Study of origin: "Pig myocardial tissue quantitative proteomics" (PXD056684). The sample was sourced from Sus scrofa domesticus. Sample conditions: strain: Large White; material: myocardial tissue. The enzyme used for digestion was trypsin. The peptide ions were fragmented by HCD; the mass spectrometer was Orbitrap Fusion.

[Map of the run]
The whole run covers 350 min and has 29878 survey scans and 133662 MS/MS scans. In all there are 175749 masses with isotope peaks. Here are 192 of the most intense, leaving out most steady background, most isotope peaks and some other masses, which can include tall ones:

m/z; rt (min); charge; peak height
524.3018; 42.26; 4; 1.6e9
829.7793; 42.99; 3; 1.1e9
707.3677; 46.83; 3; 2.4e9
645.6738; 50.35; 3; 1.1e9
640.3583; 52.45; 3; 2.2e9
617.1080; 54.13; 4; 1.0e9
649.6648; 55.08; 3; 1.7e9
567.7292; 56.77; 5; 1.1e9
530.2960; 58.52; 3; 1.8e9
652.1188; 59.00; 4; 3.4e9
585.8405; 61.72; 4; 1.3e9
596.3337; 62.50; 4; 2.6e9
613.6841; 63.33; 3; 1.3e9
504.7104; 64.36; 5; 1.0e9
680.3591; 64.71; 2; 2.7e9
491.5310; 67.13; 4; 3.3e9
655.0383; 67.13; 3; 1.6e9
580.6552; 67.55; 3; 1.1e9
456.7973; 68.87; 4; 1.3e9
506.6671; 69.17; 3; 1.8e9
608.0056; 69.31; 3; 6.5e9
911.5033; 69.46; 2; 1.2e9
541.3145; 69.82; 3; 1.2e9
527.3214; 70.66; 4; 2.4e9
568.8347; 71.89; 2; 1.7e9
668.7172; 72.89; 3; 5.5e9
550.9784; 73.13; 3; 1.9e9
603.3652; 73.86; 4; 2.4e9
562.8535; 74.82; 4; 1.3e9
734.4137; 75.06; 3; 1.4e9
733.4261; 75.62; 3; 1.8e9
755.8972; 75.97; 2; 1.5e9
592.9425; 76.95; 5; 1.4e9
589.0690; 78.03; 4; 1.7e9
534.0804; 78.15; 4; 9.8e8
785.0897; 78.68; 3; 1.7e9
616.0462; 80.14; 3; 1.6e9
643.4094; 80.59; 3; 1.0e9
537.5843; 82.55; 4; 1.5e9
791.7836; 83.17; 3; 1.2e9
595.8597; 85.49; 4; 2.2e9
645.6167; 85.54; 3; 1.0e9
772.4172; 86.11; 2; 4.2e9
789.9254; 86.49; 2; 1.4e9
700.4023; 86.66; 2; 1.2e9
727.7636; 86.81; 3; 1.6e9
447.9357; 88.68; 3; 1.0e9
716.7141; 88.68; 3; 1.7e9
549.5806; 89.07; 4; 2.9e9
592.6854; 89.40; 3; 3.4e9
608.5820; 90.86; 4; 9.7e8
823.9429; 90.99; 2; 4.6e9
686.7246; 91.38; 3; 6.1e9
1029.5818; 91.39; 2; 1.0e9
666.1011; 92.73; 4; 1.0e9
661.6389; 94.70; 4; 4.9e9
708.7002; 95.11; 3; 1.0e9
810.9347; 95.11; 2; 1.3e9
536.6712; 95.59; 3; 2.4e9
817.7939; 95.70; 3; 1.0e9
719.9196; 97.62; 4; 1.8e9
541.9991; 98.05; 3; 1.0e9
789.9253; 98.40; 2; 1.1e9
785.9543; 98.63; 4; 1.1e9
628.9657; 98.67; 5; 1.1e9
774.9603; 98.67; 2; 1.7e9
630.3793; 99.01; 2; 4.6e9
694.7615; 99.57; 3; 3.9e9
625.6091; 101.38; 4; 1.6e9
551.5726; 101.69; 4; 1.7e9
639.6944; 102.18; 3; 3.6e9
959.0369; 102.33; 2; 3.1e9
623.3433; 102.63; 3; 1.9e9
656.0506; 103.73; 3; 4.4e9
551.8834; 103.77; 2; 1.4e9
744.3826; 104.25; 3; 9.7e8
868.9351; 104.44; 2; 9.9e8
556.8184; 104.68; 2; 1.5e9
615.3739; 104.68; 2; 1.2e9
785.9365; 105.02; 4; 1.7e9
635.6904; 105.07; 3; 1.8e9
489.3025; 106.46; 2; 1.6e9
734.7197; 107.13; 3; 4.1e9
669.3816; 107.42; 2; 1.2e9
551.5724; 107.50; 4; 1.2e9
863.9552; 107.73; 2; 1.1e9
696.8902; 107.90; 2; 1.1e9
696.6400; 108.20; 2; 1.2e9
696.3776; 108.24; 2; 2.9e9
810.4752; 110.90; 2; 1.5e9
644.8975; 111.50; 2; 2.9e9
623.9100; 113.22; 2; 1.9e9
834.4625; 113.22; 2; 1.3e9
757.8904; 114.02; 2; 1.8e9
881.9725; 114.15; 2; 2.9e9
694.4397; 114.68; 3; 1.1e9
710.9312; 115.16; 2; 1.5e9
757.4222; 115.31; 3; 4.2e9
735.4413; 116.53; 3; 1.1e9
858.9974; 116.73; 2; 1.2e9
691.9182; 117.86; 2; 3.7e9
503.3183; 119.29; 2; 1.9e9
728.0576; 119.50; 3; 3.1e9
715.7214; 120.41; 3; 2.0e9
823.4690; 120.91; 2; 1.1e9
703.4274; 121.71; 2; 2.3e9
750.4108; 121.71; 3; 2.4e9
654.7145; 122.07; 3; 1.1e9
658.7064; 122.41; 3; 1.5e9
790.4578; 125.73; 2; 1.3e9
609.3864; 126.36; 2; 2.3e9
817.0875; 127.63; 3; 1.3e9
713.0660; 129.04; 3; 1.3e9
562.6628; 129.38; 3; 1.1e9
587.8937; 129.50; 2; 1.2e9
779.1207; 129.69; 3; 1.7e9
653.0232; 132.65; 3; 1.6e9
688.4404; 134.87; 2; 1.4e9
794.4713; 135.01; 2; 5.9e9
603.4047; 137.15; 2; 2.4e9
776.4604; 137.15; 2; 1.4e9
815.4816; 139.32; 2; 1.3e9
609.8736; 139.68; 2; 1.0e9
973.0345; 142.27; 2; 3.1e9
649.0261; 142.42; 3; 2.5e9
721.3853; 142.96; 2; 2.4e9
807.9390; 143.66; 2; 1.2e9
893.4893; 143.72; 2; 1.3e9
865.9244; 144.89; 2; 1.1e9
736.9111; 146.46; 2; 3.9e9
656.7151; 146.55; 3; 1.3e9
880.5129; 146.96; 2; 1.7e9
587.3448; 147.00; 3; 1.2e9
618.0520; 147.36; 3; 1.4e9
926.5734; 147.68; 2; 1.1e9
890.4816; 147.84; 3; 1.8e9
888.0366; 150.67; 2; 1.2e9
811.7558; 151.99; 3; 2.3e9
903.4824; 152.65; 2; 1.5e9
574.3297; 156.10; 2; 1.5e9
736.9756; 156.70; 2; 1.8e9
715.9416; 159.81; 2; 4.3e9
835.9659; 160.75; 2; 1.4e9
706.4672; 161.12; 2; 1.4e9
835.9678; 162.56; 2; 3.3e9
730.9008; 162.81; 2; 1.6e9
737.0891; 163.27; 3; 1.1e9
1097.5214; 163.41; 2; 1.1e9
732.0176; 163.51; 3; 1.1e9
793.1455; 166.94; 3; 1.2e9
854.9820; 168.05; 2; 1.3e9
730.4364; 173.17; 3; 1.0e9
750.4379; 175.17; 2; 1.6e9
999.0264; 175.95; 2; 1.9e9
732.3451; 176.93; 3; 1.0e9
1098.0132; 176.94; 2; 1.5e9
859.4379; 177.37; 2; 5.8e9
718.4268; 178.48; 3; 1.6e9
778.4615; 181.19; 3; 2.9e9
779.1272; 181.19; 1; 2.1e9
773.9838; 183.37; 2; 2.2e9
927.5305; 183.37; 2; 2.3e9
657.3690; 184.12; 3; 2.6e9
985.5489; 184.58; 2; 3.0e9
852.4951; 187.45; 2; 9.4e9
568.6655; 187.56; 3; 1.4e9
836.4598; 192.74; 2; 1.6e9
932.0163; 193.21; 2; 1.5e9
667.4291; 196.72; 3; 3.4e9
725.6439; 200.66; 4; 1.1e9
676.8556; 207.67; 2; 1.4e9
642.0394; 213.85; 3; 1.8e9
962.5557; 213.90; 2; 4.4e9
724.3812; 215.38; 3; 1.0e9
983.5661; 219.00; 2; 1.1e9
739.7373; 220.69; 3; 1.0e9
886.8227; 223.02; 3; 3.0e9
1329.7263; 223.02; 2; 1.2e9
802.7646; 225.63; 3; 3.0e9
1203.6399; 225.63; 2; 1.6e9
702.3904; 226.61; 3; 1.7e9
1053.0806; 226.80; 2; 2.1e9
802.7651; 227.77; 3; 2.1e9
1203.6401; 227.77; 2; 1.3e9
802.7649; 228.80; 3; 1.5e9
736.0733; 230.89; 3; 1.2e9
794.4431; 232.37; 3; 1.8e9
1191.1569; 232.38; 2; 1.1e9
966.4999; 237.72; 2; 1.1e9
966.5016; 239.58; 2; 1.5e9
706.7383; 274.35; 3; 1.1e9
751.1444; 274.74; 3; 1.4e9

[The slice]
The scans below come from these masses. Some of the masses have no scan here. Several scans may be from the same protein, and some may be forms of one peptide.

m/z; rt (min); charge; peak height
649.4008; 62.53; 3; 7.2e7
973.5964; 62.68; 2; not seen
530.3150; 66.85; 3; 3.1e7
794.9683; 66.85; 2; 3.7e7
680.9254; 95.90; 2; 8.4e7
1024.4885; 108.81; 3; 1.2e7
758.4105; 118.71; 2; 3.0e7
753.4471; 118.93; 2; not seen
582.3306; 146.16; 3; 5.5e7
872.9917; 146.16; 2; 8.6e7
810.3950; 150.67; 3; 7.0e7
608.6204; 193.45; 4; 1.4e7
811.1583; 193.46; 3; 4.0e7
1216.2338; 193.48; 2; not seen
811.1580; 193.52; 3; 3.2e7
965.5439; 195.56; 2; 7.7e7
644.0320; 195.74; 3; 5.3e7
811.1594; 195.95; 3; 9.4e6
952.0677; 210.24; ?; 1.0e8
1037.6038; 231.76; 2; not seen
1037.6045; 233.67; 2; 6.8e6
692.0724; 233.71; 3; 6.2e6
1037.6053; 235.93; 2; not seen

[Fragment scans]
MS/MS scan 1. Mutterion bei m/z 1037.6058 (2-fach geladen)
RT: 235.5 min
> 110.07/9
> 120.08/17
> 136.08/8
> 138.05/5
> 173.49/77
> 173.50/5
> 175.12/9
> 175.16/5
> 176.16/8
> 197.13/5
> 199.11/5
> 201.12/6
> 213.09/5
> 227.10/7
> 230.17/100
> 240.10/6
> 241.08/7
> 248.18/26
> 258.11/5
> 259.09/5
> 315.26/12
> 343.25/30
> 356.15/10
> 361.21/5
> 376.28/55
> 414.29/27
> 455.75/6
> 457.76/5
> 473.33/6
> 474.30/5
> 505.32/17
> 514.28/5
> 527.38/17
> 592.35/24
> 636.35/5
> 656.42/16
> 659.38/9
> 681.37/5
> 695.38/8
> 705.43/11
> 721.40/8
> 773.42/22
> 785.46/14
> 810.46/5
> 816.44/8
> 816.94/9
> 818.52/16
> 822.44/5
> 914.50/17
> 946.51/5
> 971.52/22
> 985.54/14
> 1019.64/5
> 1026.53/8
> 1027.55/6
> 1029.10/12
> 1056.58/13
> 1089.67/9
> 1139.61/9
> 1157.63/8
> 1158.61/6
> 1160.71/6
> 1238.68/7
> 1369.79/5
Leading candidate: [TMT6plex]-LALEEEAATVLISEK[TMT6plex]
Probability correct: 99%
Other candidates: nothing close
Protein: Titin (A0A8D1CN76)
Peak labels:
mz,ion
201.12,internal TV
230.17,tag ion
241.08,internal EE-H2O
259.09,internal EE
315.26,a1
343.25,b1
376.28,y1
414.29,b2
505.32,y2
527.38,b3
592.35,y3
656.42,b4
705.43,y4
785.46,b5
818.52,y5
822.44,y13-NH3^2
914.50,b6
985.54,b7
1029.10,prec-NH3^2
1056.58,b8
1089.67,y8
1139.61,b9-H2O
1157.63,b9
1160.71,y9
1238.68,b10-H2O
1369.79,b11

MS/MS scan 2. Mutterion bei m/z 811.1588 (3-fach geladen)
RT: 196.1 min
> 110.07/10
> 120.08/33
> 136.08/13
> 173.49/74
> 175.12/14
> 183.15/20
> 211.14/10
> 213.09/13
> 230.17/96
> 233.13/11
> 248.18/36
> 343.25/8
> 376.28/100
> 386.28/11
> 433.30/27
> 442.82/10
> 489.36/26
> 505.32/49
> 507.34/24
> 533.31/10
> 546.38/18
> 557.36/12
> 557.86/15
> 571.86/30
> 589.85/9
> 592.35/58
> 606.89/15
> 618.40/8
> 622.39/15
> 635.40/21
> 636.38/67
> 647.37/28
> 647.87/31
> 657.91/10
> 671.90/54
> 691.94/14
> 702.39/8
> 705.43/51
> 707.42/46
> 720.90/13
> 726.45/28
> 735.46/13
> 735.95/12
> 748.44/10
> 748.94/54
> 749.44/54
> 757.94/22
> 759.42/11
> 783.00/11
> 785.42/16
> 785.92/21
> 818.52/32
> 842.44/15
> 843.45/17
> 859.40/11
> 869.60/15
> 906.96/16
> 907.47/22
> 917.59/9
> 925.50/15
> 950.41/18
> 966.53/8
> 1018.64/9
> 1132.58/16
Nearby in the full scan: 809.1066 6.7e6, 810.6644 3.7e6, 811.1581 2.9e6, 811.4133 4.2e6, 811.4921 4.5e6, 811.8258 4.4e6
Compared with scan 1, this peptide measures about 357.26 Da heavier. The peaks in common include scan 1's y1, y2, y3, y4 and y5.
Leading candidate: [TMT6plex]-K[TMT6plex]LALEEEAATVLISEK[TMT6plex]
Probability correct: 99%
Other candidates: nothing close
Protein: Titin (A0A8D1CN76)
Peak labels:
mz,ion
230.17,tag ion
376.28,y1
386.28,b3^2
442.82,b4^2
505.32,y2
507.34,b5^2
571.86,b6^2
592.35,y3
636.38,b7^2
671.90,b8^2
705.43,y4
707.42,b9^2
748.94,b10-H2O^2
749.44,b10-H2O^2 iso1
757.94,b10^2
818.52,y5
917.59,y6
1018.64,y7

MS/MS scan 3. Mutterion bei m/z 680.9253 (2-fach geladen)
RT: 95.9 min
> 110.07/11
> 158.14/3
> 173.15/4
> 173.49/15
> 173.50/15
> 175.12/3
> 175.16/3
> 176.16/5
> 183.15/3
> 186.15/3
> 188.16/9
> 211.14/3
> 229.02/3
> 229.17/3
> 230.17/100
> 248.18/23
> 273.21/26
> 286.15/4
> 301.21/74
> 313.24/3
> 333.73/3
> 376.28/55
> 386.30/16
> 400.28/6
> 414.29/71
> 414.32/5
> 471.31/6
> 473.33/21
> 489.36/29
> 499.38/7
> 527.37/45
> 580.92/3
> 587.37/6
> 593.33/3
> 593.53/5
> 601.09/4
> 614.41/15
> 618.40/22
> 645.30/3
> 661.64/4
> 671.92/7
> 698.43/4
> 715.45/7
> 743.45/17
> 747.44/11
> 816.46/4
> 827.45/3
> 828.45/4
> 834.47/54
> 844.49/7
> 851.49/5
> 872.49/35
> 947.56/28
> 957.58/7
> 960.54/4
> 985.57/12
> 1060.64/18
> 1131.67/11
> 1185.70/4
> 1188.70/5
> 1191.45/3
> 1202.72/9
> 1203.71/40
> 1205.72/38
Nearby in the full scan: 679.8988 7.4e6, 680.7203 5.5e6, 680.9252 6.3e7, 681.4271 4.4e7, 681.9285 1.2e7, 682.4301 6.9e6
Leading candidate: [TMT6plex]-ALISEEIK[TMT6plex]
Probability correct: 99%
Other candidates: nothing close
Protein: Titin (A0A8D1CN76)
Peak labels:
mz,ion
230.17,tag ion
273.21,a1
301.21,b1
376.28,y1
386.30,a2
414.29,b2
489.36,y2
499.38,a3
527.37,b3
614.41,b4
618.40,y3
671.92,prec-H2O^2
715.45,a5
743.45,b5
747.44,y4
816.46,y5-H2O
834.47,y5
844.49,a6
872.49,b6
947.56,y6
957.58,a7
985.57,b7
1060.64,y7

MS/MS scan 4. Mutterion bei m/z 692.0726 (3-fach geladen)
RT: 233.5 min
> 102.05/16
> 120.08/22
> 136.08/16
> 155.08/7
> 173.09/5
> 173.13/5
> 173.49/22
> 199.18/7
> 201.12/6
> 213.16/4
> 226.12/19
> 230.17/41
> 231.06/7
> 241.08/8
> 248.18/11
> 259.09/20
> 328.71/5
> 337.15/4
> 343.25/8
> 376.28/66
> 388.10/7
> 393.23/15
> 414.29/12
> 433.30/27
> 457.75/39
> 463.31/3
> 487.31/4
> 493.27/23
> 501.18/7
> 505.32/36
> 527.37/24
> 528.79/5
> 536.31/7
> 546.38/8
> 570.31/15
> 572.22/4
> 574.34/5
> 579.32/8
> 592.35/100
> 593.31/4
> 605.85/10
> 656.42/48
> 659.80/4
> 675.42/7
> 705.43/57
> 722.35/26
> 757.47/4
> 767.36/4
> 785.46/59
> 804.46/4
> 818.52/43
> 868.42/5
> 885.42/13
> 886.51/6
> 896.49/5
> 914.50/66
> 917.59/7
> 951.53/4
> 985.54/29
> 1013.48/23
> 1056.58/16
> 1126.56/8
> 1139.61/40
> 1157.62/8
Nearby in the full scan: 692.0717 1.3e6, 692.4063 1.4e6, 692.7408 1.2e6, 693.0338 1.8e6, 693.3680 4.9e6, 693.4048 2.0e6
The same neutral mass as scan 1, at another charge, but 2 min earlier. The peaks in common include scan 1's b7, b8, b9, y1, y2, y3, y4 and y5.
Leading candidate: [TMT6plex]-LALEEEAATVLISEK[TMT6plex]
Probability correct: 99%
Other candidates: nothing close
Protein: Titin (A0A8D1CN76)
Peak labels:
mz,ion
102.05,Imm-E
155.08,internal AT-H2O
173.09,internal AT
173.13,internal TV-CO
201.12,internal TV
213.16,internal VL
230.17,tag ion
241.08,internal EE-H2O
259.09,internal EE
343.25,b1
376.28,y1
414.29,b2
487.31,y2-H2O
505.32,y2
527.37,b3
574.34,y3-H2O
592.35,y3
656.42,b4
705.43,y4
757.47,a5
785.46,b5
818.52,y5
886.51,a6
896.49,b6-H2O
914.50,b6
917.59,y6
985.54,b7
1056.58,b8
1139.61,b9-H2O
1157.62,b9
Apparently also in the isolation window: [TMT6plex]-FTDEYQLFEELGK[TMT6plex] (3+), giving y2 433.30, y3 546.38, b3 593.31, y4 675.42, b4 722.35, y5 804.46, b5 885.42, y6 951.53, b6 1013.48, b7 1126.56

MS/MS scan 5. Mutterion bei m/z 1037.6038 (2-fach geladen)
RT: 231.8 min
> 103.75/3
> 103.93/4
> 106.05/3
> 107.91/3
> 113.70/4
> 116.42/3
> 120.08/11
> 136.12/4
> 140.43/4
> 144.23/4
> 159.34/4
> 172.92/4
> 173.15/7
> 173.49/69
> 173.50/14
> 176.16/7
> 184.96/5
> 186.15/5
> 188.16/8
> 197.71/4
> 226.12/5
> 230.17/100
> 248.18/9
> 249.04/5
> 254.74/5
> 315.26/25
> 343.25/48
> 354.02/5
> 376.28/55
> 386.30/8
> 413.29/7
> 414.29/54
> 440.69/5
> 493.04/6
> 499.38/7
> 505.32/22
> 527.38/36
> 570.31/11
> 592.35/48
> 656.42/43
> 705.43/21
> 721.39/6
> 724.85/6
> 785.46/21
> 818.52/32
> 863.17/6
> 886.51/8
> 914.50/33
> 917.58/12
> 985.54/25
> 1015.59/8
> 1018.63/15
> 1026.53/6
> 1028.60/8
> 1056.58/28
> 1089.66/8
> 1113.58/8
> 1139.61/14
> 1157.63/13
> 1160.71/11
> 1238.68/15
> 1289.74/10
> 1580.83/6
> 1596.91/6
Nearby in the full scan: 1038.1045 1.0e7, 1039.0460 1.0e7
The same neutral mass as scan 4, in a different charge state, but 2 min earlier. The peaks in common include that scan's b8, b9, y1, y2, y3, y4, y5 and y6.
Leading candidate: [TMT6plex]-LALEEEAATVLISEK[TMT6plex]
Probability correct: 99%
Other candidates: nothing close
Protein: Titin (A0A8D1CN76)
Peak labels:
mz,ion
230.17,tag ion
315.26,a1
343.25,b1
376.28,y1
386.30,a2
414.29,b2
499.38,a3
505.32,y2
527.38,b3
592.35,y3
656.42,b4
705.43,y4
785.46,b5
818.52,y5
886.51,a6
914.50,b6
917.58,y6
985.54,b7
1018.63,y7
1028.60,prec-H2O^2
1056.58,b8
1089.66,y8
1139.61,b9-H2O
1157.63,b9
1160.71,y9
1238.68,b10-H2O

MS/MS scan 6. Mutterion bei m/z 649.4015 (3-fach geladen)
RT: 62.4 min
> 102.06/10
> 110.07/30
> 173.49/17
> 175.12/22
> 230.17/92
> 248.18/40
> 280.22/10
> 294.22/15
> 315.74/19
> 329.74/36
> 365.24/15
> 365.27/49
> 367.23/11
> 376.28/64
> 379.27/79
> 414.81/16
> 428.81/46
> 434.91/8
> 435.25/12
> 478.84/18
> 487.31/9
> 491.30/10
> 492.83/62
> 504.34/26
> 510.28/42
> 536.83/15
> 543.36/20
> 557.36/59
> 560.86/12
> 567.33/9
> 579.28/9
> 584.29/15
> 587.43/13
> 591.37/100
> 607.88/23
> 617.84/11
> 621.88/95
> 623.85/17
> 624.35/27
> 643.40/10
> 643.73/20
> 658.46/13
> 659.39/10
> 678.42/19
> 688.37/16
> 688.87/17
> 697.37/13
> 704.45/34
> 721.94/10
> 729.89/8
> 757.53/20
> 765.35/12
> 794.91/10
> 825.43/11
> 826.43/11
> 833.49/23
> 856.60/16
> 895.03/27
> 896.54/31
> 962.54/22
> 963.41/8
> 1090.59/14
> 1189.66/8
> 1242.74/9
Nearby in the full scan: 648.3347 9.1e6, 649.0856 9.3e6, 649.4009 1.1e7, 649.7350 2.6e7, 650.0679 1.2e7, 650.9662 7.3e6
Leading candidate: [TMT6plex]-K[TMT6plex]AVVQEEISQK[TMT6plex]
Probability correct: 99%
Other candidates: nothing close
Protein: Titin (A0A8D1CN76)
Peak labels:
mz,ion
102.06,Imm-E
230.17,tag ion
294.22,b1^2
329.74,b2^2
376.28,y1
379.27,b3^2
428.81,b4^2
487.31,y2-NH3
492.83,b5^2
504.34,y2
557.36,b6^2
587.43,b1
591.37,y3
621.88,b7^2
643.40,prec-H2O^3
643.73,prec-NH3^3
658.46,b2
678.42,b8^2
704.45,y4
721.94,b9^2
757.53,b3
833.49,y5
856.60,b4
962.54,y6
1090.59,y7
1189.66,y8
1242.74,b7

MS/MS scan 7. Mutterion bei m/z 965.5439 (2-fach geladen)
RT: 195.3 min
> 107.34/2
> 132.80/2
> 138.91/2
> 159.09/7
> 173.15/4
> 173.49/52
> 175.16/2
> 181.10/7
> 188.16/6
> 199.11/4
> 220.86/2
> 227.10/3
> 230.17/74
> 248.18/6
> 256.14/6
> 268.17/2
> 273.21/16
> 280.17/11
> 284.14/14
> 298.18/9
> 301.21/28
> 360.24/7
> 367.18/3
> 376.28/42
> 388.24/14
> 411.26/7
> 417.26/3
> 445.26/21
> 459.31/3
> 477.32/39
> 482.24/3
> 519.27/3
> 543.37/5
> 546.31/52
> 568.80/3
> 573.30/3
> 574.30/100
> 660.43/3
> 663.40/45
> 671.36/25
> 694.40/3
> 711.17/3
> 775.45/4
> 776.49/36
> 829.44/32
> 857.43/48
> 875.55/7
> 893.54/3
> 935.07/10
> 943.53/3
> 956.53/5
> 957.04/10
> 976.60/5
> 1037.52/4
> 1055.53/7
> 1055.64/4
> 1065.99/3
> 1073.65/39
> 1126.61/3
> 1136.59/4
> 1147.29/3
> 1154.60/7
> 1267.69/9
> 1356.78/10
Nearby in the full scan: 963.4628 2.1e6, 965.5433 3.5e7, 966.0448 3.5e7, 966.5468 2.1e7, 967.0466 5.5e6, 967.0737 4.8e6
Leading candidate: [TMT6plex]-ASGEPWPTVLWTK[TMT6plex]
Probability correct: 99%
Other candidates: nothing close
Protein: Titin (A0A8D1CN76)
Peak labels:
mz,ion
159.09,Imm-W
181.10,internal PT-H2O
199.11,internal PT
227.10,internal EP
230.17,tag ion
256.14,internal PW-CO
273.21,a1
280.17,internal PTV-H2O
284.14,internal PW
298.18,internal PTV
301.21,b1
360.24,a2
376.28,y1
388.24,b2
411.26,internal PTVL
417.26,a3
445.26,b3
459.31,y2-H2O
477.32,y2
482.24,internal PWPT
546.31,a4
574.30,b4
663.40,y3
671.36,b5
694.40,internal PWPTVL
776.49,y4
829.44,a6
857.43,b6
875.55,y5
956.53,prec-H2O^2
957.04,prec-NH3^2
976.60,y6
1037.52,b8-H2O
1055.53,b8
1055.64,y7-H2O
1073.65,y7
1126.61,a9
1136.59,b9-H2O
1154.60,b9
1267.69,b10
1356.78,y9

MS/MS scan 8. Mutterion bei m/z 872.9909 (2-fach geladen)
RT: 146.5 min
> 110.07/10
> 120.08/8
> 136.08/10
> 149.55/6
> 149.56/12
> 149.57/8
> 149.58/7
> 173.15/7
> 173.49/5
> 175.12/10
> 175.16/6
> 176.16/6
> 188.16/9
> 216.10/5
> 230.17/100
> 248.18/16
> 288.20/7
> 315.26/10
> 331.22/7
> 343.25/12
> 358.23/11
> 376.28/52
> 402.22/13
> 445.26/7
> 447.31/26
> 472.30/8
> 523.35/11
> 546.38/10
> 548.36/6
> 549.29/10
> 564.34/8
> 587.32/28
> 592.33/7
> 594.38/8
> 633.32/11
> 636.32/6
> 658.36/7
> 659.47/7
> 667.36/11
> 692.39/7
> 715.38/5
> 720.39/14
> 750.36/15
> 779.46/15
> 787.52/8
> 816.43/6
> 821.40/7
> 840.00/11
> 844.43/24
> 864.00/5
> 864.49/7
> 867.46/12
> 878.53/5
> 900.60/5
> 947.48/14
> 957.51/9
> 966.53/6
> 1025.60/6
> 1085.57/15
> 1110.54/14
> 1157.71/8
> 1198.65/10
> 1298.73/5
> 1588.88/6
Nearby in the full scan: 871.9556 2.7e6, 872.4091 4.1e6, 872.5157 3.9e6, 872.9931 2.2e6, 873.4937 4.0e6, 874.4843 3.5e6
Leading candidate: [TMT6plex]-TNFQFVGQAFK[TMT6plex]
Probability correct: 99%
Other candidates: nothing close
Protein: Titin (A0A8D1CN76)
Peak labels:
mz,ion
120.08,Imm-F
230.17,tag ion
331.22,b1
376.28,y1
445.26,b2
523.35,y2
564.34,a3
592.33,b3
594.38,y3
692.39,a4
720.39,b4
779.46,y5
867.46,b5
878.53,y6
966.53,b6
1025.60,y7
Apparently also in the isolation window: [TMT6plex]-LEDAGEIQLVAK[TMT6plex] (2+), giving y2 447.31, b2 472.30, y3 546.38, b3 587.32, b4 658.36, y4 659.47, b5 715.38, y5 787.52, b6 844.43, y6 900.60, b7 957.51, b8 1085.57, y9 1157.71, b9 1198.65

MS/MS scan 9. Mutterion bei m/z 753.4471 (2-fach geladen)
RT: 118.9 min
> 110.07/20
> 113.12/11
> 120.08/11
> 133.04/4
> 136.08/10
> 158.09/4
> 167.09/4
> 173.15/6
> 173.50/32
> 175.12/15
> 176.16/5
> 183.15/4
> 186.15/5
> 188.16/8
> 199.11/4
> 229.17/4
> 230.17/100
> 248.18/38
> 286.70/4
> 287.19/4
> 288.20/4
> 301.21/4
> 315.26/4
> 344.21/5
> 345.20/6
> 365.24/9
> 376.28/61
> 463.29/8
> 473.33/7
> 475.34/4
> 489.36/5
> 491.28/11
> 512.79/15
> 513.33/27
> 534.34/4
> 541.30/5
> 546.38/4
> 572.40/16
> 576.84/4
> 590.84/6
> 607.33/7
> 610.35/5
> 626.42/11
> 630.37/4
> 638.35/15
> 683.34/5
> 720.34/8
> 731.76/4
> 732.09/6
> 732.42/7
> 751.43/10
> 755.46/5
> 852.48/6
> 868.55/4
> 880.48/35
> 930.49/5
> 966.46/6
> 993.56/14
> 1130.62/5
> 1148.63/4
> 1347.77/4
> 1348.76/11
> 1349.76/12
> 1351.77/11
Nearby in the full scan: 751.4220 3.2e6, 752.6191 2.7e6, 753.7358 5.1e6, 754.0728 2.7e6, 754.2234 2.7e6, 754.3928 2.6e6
Leading candidate: [TMT6plex]-GGFFLEIHK[TMT6plex]
Probability correct: 99%
Other candidates: nothing close
Protein: Titin (A0A8D1CN76)
Peak labels:
mz,ion
110.07,Imm-H
120.08,Imm-F
230.17,tag ion
287.19,b1
344.21,b2
376.28,y1
463.29,a3
491.28,b3
513.33,y2
610.35,y8^2
626.42,y3
638.35,b4
751.43,b5
755.46,y4
852.48,a6
868.55,y5
880.48,b6
993.56,b7
1130.62,b8

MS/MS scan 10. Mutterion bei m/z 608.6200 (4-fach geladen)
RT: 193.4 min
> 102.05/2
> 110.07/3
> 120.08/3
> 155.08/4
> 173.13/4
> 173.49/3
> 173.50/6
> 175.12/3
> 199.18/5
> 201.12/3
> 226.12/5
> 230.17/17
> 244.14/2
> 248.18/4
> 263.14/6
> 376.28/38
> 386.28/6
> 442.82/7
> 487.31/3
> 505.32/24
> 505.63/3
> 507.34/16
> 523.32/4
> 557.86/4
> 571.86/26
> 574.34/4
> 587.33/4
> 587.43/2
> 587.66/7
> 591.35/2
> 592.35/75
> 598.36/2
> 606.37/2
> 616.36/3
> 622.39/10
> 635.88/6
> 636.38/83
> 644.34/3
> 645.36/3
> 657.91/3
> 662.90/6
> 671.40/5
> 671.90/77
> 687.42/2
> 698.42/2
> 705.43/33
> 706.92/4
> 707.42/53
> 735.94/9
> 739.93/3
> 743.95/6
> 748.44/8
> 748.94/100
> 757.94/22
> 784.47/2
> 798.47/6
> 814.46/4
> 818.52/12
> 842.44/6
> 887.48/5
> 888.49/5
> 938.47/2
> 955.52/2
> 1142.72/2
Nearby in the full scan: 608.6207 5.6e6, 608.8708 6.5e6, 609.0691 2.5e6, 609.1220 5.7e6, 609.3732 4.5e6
The same neutral mass as scan 2, at another charge, but 3 min earlier. Shared peaks include scan 2's b8^2, b9^2, b10^2, y1, y2, y3, y4 and y5.
Leading candidate: [TMT6plex]-K[TMT6plex]LALEEEAATVLISEK[TMT6plex]
Probability correct: 99%
Other candidates: nothing close
Protein: Titin (A0A8D1CN76)
Peak labels:
mz,ion
102.05,Imm-E
173.13,internal TV-CO
201.12,internal TV
230.17,tag ion
376.28,y1
386.28,b3^2
442.82,b4^2
487.31,y2-H2O
505.32,y2
507.34,b5^2
571.86,b6^2
574.34,y3-H2O
587.43,b1
592.35,y3
636.38,b7^2
662.90,b8-H2O^2
671.90,b8^2
687.42,y4-H2O
698.42,b9-H2O^2
705.43,y4
707.42,b9^2
748.94,b10-H2O^2
757.94,b10^2
798.47,b11-H2O^2
818.52,y5
1142.72,b6

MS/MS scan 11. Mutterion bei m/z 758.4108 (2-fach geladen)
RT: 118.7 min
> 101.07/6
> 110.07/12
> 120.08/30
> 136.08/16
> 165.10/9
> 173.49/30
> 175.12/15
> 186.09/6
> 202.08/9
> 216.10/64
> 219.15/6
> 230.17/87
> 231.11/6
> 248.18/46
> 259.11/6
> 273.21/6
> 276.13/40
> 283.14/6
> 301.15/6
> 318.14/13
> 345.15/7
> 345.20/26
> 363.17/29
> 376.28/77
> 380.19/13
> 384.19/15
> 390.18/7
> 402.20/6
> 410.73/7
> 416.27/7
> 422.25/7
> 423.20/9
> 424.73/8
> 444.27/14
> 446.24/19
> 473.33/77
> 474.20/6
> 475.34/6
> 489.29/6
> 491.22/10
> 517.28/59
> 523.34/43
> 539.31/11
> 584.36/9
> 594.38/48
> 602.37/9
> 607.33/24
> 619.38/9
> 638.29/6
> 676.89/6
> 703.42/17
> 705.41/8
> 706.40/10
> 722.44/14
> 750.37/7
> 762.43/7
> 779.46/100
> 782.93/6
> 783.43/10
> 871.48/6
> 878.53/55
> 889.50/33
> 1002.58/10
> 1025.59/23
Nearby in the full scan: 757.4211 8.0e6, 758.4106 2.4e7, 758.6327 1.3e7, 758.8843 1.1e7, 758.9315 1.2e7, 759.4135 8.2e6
Against scan 8, the neutral mass is about 229.16 Da lighter. The peaks in common include that scan's y1, y2, y3, y5, y6 and y7. Moved by the same mass: scan 8's b2 to 216.10, b3 to 363.17, b4 to 491.22, b5 to 638.29.
Leading candidate: TNFQFVGQAFK[TMT6plex]
Probability correct: 99%
Other candidates: nothing close
Protein: Titin (A0A8D1CN76)
Peak labels:
mz,ion
101.07,Imm-Q
120.08,Imm-F
186.09,internal GQ
216.10,b2
230.17,tag ion
276.13,internal FQ
345.15,b3-H2O
363.17,b3
376.28,y1
390.18,internal NFQ
423.20,internal FQF
474.20,b4-NH3
491.22,b4
523.34,y2
594.38,y3
638.29,b5
705.41,y4-NH3
722.44,y4
762.43,y5-NH3
779.46,y5
878.53,y6
1025.59,y7

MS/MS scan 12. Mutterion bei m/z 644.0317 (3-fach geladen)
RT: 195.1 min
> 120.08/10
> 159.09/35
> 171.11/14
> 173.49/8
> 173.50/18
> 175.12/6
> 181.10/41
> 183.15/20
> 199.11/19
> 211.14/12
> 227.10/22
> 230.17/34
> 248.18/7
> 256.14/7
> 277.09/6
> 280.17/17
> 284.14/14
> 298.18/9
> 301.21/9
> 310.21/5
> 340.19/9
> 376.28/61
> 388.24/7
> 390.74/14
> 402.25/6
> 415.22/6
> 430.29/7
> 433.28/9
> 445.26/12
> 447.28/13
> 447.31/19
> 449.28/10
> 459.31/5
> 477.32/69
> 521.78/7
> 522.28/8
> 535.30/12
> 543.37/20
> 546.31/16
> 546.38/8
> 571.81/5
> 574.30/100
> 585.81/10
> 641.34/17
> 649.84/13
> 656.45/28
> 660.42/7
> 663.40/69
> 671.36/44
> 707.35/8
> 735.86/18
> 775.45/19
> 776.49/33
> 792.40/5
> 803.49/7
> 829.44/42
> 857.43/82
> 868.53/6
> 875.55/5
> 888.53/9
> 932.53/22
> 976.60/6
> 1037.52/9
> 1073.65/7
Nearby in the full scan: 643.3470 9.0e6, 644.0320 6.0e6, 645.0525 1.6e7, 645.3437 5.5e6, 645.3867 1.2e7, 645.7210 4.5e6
The same neutral mass as scan 7, at another charge and at about the same time. Shared peaks include that scan's b6, y1, y2, y3, y4, y5, y6 and y7.
Leading candidate: [TMT6plex]-ASGEPWPTVLWTK[TMT6plex]
Probability correct: 99%
Other candidates: nothing close
Protein: Titin (A0A8D1CN76)
Peak labels:
mz,ion
159.09,Imm-W
171.11,internal PT-CO
181.10,internal PT-H2O
199.11,internal PT
227.10,internal EP
230.17,tag ion
256.14,internal PW-CO
280.17,internal PTV-H2O
284.14,internal PW
298.18,internal PTV
301.21,b1
376.28,y1
388.24,b2
445.26,b3
459.31,y2-H2O
477.32,y2
546.31,a4
574.30,b4
663.40,y3
671.36,b5
776.49,y4
829.44,a6
857.43,b6
875.55,y5
976.60,y6
1037.52,b8-H2O
1073.65,y7

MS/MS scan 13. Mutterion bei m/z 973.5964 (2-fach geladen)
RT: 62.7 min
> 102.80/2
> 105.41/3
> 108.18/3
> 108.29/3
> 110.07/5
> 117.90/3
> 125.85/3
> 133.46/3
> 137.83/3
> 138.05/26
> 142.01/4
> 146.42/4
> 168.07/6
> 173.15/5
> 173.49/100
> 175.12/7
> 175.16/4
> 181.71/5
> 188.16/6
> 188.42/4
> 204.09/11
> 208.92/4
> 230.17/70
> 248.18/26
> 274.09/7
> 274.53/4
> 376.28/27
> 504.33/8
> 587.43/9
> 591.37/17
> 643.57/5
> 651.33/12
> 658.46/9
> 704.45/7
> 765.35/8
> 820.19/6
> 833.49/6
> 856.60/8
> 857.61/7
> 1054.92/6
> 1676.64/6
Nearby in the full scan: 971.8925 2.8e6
The same neutral mass as scan 6, in a different charge state and at about the same time. The peaks in common include that scan's b1, b2, b4, y1, y2, y3, y4 and y5.
Leading candidate: [TMT6plex]-K[TMT6plex]AVVQEEISQK[TMT6plex]
Probability correct: 99%
Other candidates: nothing close
Protein: Titin (A0A8D1CN76)
Peak labels:
mz,ion
230.17,tag ion
376.28,y1
504.33,y2
587.43,b1
591.37,y3
658.46,b2
704.45,y4
833.49,y5
856.60,b4

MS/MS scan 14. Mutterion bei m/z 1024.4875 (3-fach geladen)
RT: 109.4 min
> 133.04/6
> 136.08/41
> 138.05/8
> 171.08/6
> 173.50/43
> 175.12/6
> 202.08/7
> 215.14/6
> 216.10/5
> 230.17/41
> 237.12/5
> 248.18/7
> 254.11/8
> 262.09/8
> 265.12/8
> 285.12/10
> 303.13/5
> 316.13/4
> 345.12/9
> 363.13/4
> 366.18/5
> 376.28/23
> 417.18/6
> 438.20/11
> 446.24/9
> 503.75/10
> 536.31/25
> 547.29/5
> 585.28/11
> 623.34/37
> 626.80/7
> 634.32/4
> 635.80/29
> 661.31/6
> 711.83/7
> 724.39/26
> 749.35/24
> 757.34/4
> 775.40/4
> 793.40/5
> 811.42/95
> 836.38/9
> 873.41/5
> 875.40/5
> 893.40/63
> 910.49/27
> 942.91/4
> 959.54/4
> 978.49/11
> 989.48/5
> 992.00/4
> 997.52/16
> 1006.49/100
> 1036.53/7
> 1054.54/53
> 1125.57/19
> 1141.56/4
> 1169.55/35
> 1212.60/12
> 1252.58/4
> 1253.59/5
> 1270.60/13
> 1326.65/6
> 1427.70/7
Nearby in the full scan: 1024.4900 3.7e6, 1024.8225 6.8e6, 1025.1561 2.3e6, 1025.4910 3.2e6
Leading candidate: [TMT6plex]-TDTSDSGLYTC[Carbamidomethyl]TITNSAGSVSTSC[Carbamidomethyl]K[TMT6plex]
Probability correct: 99%
Other candidates: nothing close
Protein: Titin (A0A8D1CN76)
Peak labels:
mz,ion
133.04,Imm-C(cam)
136.08,Imm-Y
202.08,internal NS
215.14,internal TI
216.10,internal TN
230.17,tag ion
237.12,internal YT-CO
262.09,internal TC[Carbamidomethyl]
265.12,internal YT
285.12,internal TNS-H2O
303.13,internal TNS
345.12,internal TC[Carbamidomethyl]T-H2O
363.13,internal TC[Carbamidomethyl]T
376.28,y1
446.24,b2
536.31,y2
547.29,b3
623.34,y3
634.32,b4
724.39,y4
749.35,b5
793.40,y5-H2O
811.42,y5
836.38,b6
893.40,b7
910.49,y6
978.49,a8
997.52,y7
1006.49,b8
1036.53,y8-H2O
1054.54,y8
1125.57,y9
1141.56,a9
1169.55,b9
1212.60,y10
1252.58,b10-H2O
1253.59,b10-H2O iso1
1270.60,b10
1326.65,y11
1427.70,y12

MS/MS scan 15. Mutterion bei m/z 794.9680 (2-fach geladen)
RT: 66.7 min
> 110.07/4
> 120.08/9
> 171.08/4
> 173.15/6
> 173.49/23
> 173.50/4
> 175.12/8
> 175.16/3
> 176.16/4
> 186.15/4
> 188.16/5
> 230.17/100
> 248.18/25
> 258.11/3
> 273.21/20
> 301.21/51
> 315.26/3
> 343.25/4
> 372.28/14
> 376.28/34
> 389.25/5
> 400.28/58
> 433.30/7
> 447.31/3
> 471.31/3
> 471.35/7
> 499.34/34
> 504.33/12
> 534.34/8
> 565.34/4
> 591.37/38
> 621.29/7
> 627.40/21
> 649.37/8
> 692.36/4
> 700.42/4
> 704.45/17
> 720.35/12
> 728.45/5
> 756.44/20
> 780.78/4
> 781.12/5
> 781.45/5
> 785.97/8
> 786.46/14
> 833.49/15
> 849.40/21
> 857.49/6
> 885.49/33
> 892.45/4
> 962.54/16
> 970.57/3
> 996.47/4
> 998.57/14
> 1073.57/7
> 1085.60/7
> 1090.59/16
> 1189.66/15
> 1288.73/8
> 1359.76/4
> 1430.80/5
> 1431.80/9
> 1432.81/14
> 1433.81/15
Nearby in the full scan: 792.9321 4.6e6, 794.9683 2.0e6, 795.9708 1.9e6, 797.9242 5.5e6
Against scan 13, this peptide measures about 357.26 Da lighter. The peaks in common include scan 13's y1, y2, y3, y4 and y5. Shifted by that mass: that scan's b2 to 301.21 (b1 here), b4 to 499.34 (b3 here).
Leading candidate: [TMT6plex]-AVVQEEISQK[TMT6plex]
Probability correct: 99%
Other candidates: nothing close
Protein: Titin (A0A8D1CN76)
Peak labels:
mz,ion
230.17,tag ion
258.11,internal QE
273.21,a1
301.21,b1
372.28,a2
376.28,y1
400.28,b2
471.35,a3
499.34,b3
504.33,y2
591.37,y3
627.40,b4
704.45,y4
728.45,a5
756.44,b5
785.97,prec-H2O^2
786.46,prec-NH3^2
833.49,y5
857.49,a6
885.49,b6
962.54,y6
970.57,a7
998.57,b7
1073.57,y7-NH3
1085.60,b8
1090.59,y7
1189.66,y8
1288.73,y9

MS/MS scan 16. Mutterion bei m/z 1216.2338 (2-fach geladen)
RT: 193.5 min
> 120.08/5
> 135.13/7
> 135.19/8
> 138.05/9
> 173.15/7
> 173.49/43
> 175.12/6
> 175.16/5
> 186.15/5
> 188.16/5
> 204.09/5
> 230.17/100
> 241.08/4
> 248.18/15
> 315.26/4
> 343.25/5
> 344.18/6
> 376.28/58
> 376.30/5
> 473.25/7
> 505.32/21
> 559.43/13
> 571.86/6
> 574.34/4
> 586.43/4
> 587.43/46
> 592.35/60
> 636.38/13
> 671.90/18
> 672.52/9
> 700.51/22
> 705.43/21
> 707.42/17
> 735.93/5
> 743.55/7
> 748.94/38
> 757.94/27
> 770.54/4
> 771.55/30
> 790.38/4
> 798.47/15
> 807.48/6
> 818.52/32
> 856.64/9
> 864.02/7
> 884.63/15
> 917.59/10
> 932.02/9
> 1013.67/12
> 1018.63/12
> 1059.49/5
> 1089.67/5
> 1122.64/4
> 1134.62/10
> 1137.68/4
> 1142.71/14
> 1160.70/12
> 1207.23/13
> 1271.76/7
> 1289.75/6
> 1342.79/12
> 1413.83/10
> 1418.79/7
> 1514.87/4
The same neutral mass as scan 2, at another charge, but 3 min earlier. Shared peaks include scan 2's b10^2, y1, y2, y3, y4, y5, y6 and y7.
Leading candidate: [TMT6plex]-K[TMT6plex]LALEEEAATVLISEK[TMT6plex]
Probability correct: 99%
Other candidates: nothing close
Protein: Titin (A0A8D1CN76)
Peak labels:
mz,ion
230.17,tag ion
376.28,y1
505.32,y2
559.43,a1
574.34,y3-H2O
587.43,b1
592.35,y3
671.90,b8^2
672.52,a2
700.51,b2
705.43,y4
707.42,b9^2
743.55,a3
748.94,b10-H2O^2
757.94,b10^2
771.55,b3
798.47,b11-H2O^2
807.48,b11^2
818.52,y5
856.64,a4
864.02,b12^2
884.63,b4
917.59,y6
1013.67,b5
1018.63,y7
1089.67,y8
1142.71,b6
1160.70,y9
1207.23,prec-H2O^2
1271.76,b7
1289.75,y10
1342.79,b8
1413.83,b9
1418.79,y11
1514.87,b10

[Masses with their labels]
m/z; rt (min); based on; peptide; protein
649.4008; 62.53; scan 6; [TMT6plex]-K[TMT6plex]AVVQEEISQK[TMT6plex]; Titin (A0A8D1CN76)
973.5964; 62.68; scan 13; [TMT6plex]-K[TMT6plex]AVVQEEISQK[TMT6plex]; Titin (A0A8D1CN76)
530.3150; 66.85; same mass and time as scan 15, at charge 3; [TMT6plex]-AVVQEEISQK[TMT6plex]; Titin (A0A8D1CN76)
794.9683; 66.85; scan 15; [TMT6plex]-AVVQEEISQK[TMT6plex]; Titin (A0A8D1CN76)
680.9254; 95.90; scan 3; [TMT6plex]-ALISEEIK[TMT6plex]; Titin (A0A8D1CN76)
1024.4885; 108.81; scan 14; [TMT6plex]-TDTSDSGLYTC[Carbamidomethyl]TITNSAGSVSTSC[Carbamidomethyl]K[TMT6plex]; Titin (A0A8D1CN76)
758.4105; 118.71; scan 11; TNFQFVGQAFK[TMT6plex]; Titin (A0A8D1CN76)
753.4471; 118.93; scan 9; [TMT6plex]-GGFFLEIHK[TMT6plex]; Titin (A0A8D1CN76)
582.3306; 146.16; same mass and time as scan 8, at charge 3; [TMT6plex]-TNFQFVGQAFK[TMT6plex]; Titin (A0A8D1CN76)
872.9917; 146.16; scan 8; [TMT6plex]-TNFQFVGQAFK[TMT6plex]; Titin (A0A8D1CN76)
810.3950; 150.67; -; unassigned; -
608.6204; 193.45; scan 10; [TMT6plex]-K[TMT6plex]LALEEEAATVLISEK[TMT6plex]; Titin (A0A8D1CN76)
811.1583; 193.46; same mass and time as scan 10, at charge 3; [TMT6plex]-K[TMT6plex]LALEEEAATVLISEK[TMT6plex]; Titin (A0A8D1CN76)
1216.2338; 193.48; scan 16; [TMT6plex]-K[TMT6plex]LALEEEAATVLISEK[TMT6plex]; Titin (A0A8D1CN76)
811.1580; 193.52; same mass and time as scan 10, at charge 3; [TMT6plex]-K[TMT6plex]LALEEEAATVLISEK[TMT6plex]; Titin (A0A8D1CN76)
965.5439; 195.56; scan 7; [TMT6plex]-ASGEPWPTVLWTK[TMT6plex]; Titin (A0A8D1CN76)
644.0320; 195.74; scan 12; [TMT6plex]-ASGEPWPTVLWTK[TMT6plex]; Titin (A0A8D1CN76)
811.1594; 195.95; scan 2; [TMT6plex]-K[TMT6plex]LALEEEAATVLISEK[TMT6plex]; Titin (A0A8D1CN76)
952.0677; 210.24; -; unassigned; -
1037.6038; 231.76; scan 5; [TMT6plex]-LALEEEAATVLISEK[TMT6plex]; Titin (A0A8D1CN76)
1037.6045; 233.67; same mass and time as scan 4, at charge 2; [TMT6plex]-LALEEEAATVLISEK[TMT6plex]; Titin (A0A8D1CN76)
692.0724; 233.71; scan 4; [TMT6plex]-LALEEEAATVLISEK[TMT6plex]; Titin (A0A8D1CN76)
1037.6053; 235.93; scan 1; [TMT6plex]-LALEEEAATVLISEK[TMT6plex]; Titin (A0A8D1CN76)

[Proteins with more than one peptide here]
- Scans 1, 2, 3, 4, 5, 6, 7, 8, 9, 10, 11, 12, 13, 14, 15 and 16: 9 peptides of Titin (A0A8D1CN76). These scans cover residues 26401-26411, 26474-26486, 26504-26537, 26564-26582 and 26591-26606 of its 27023 residues.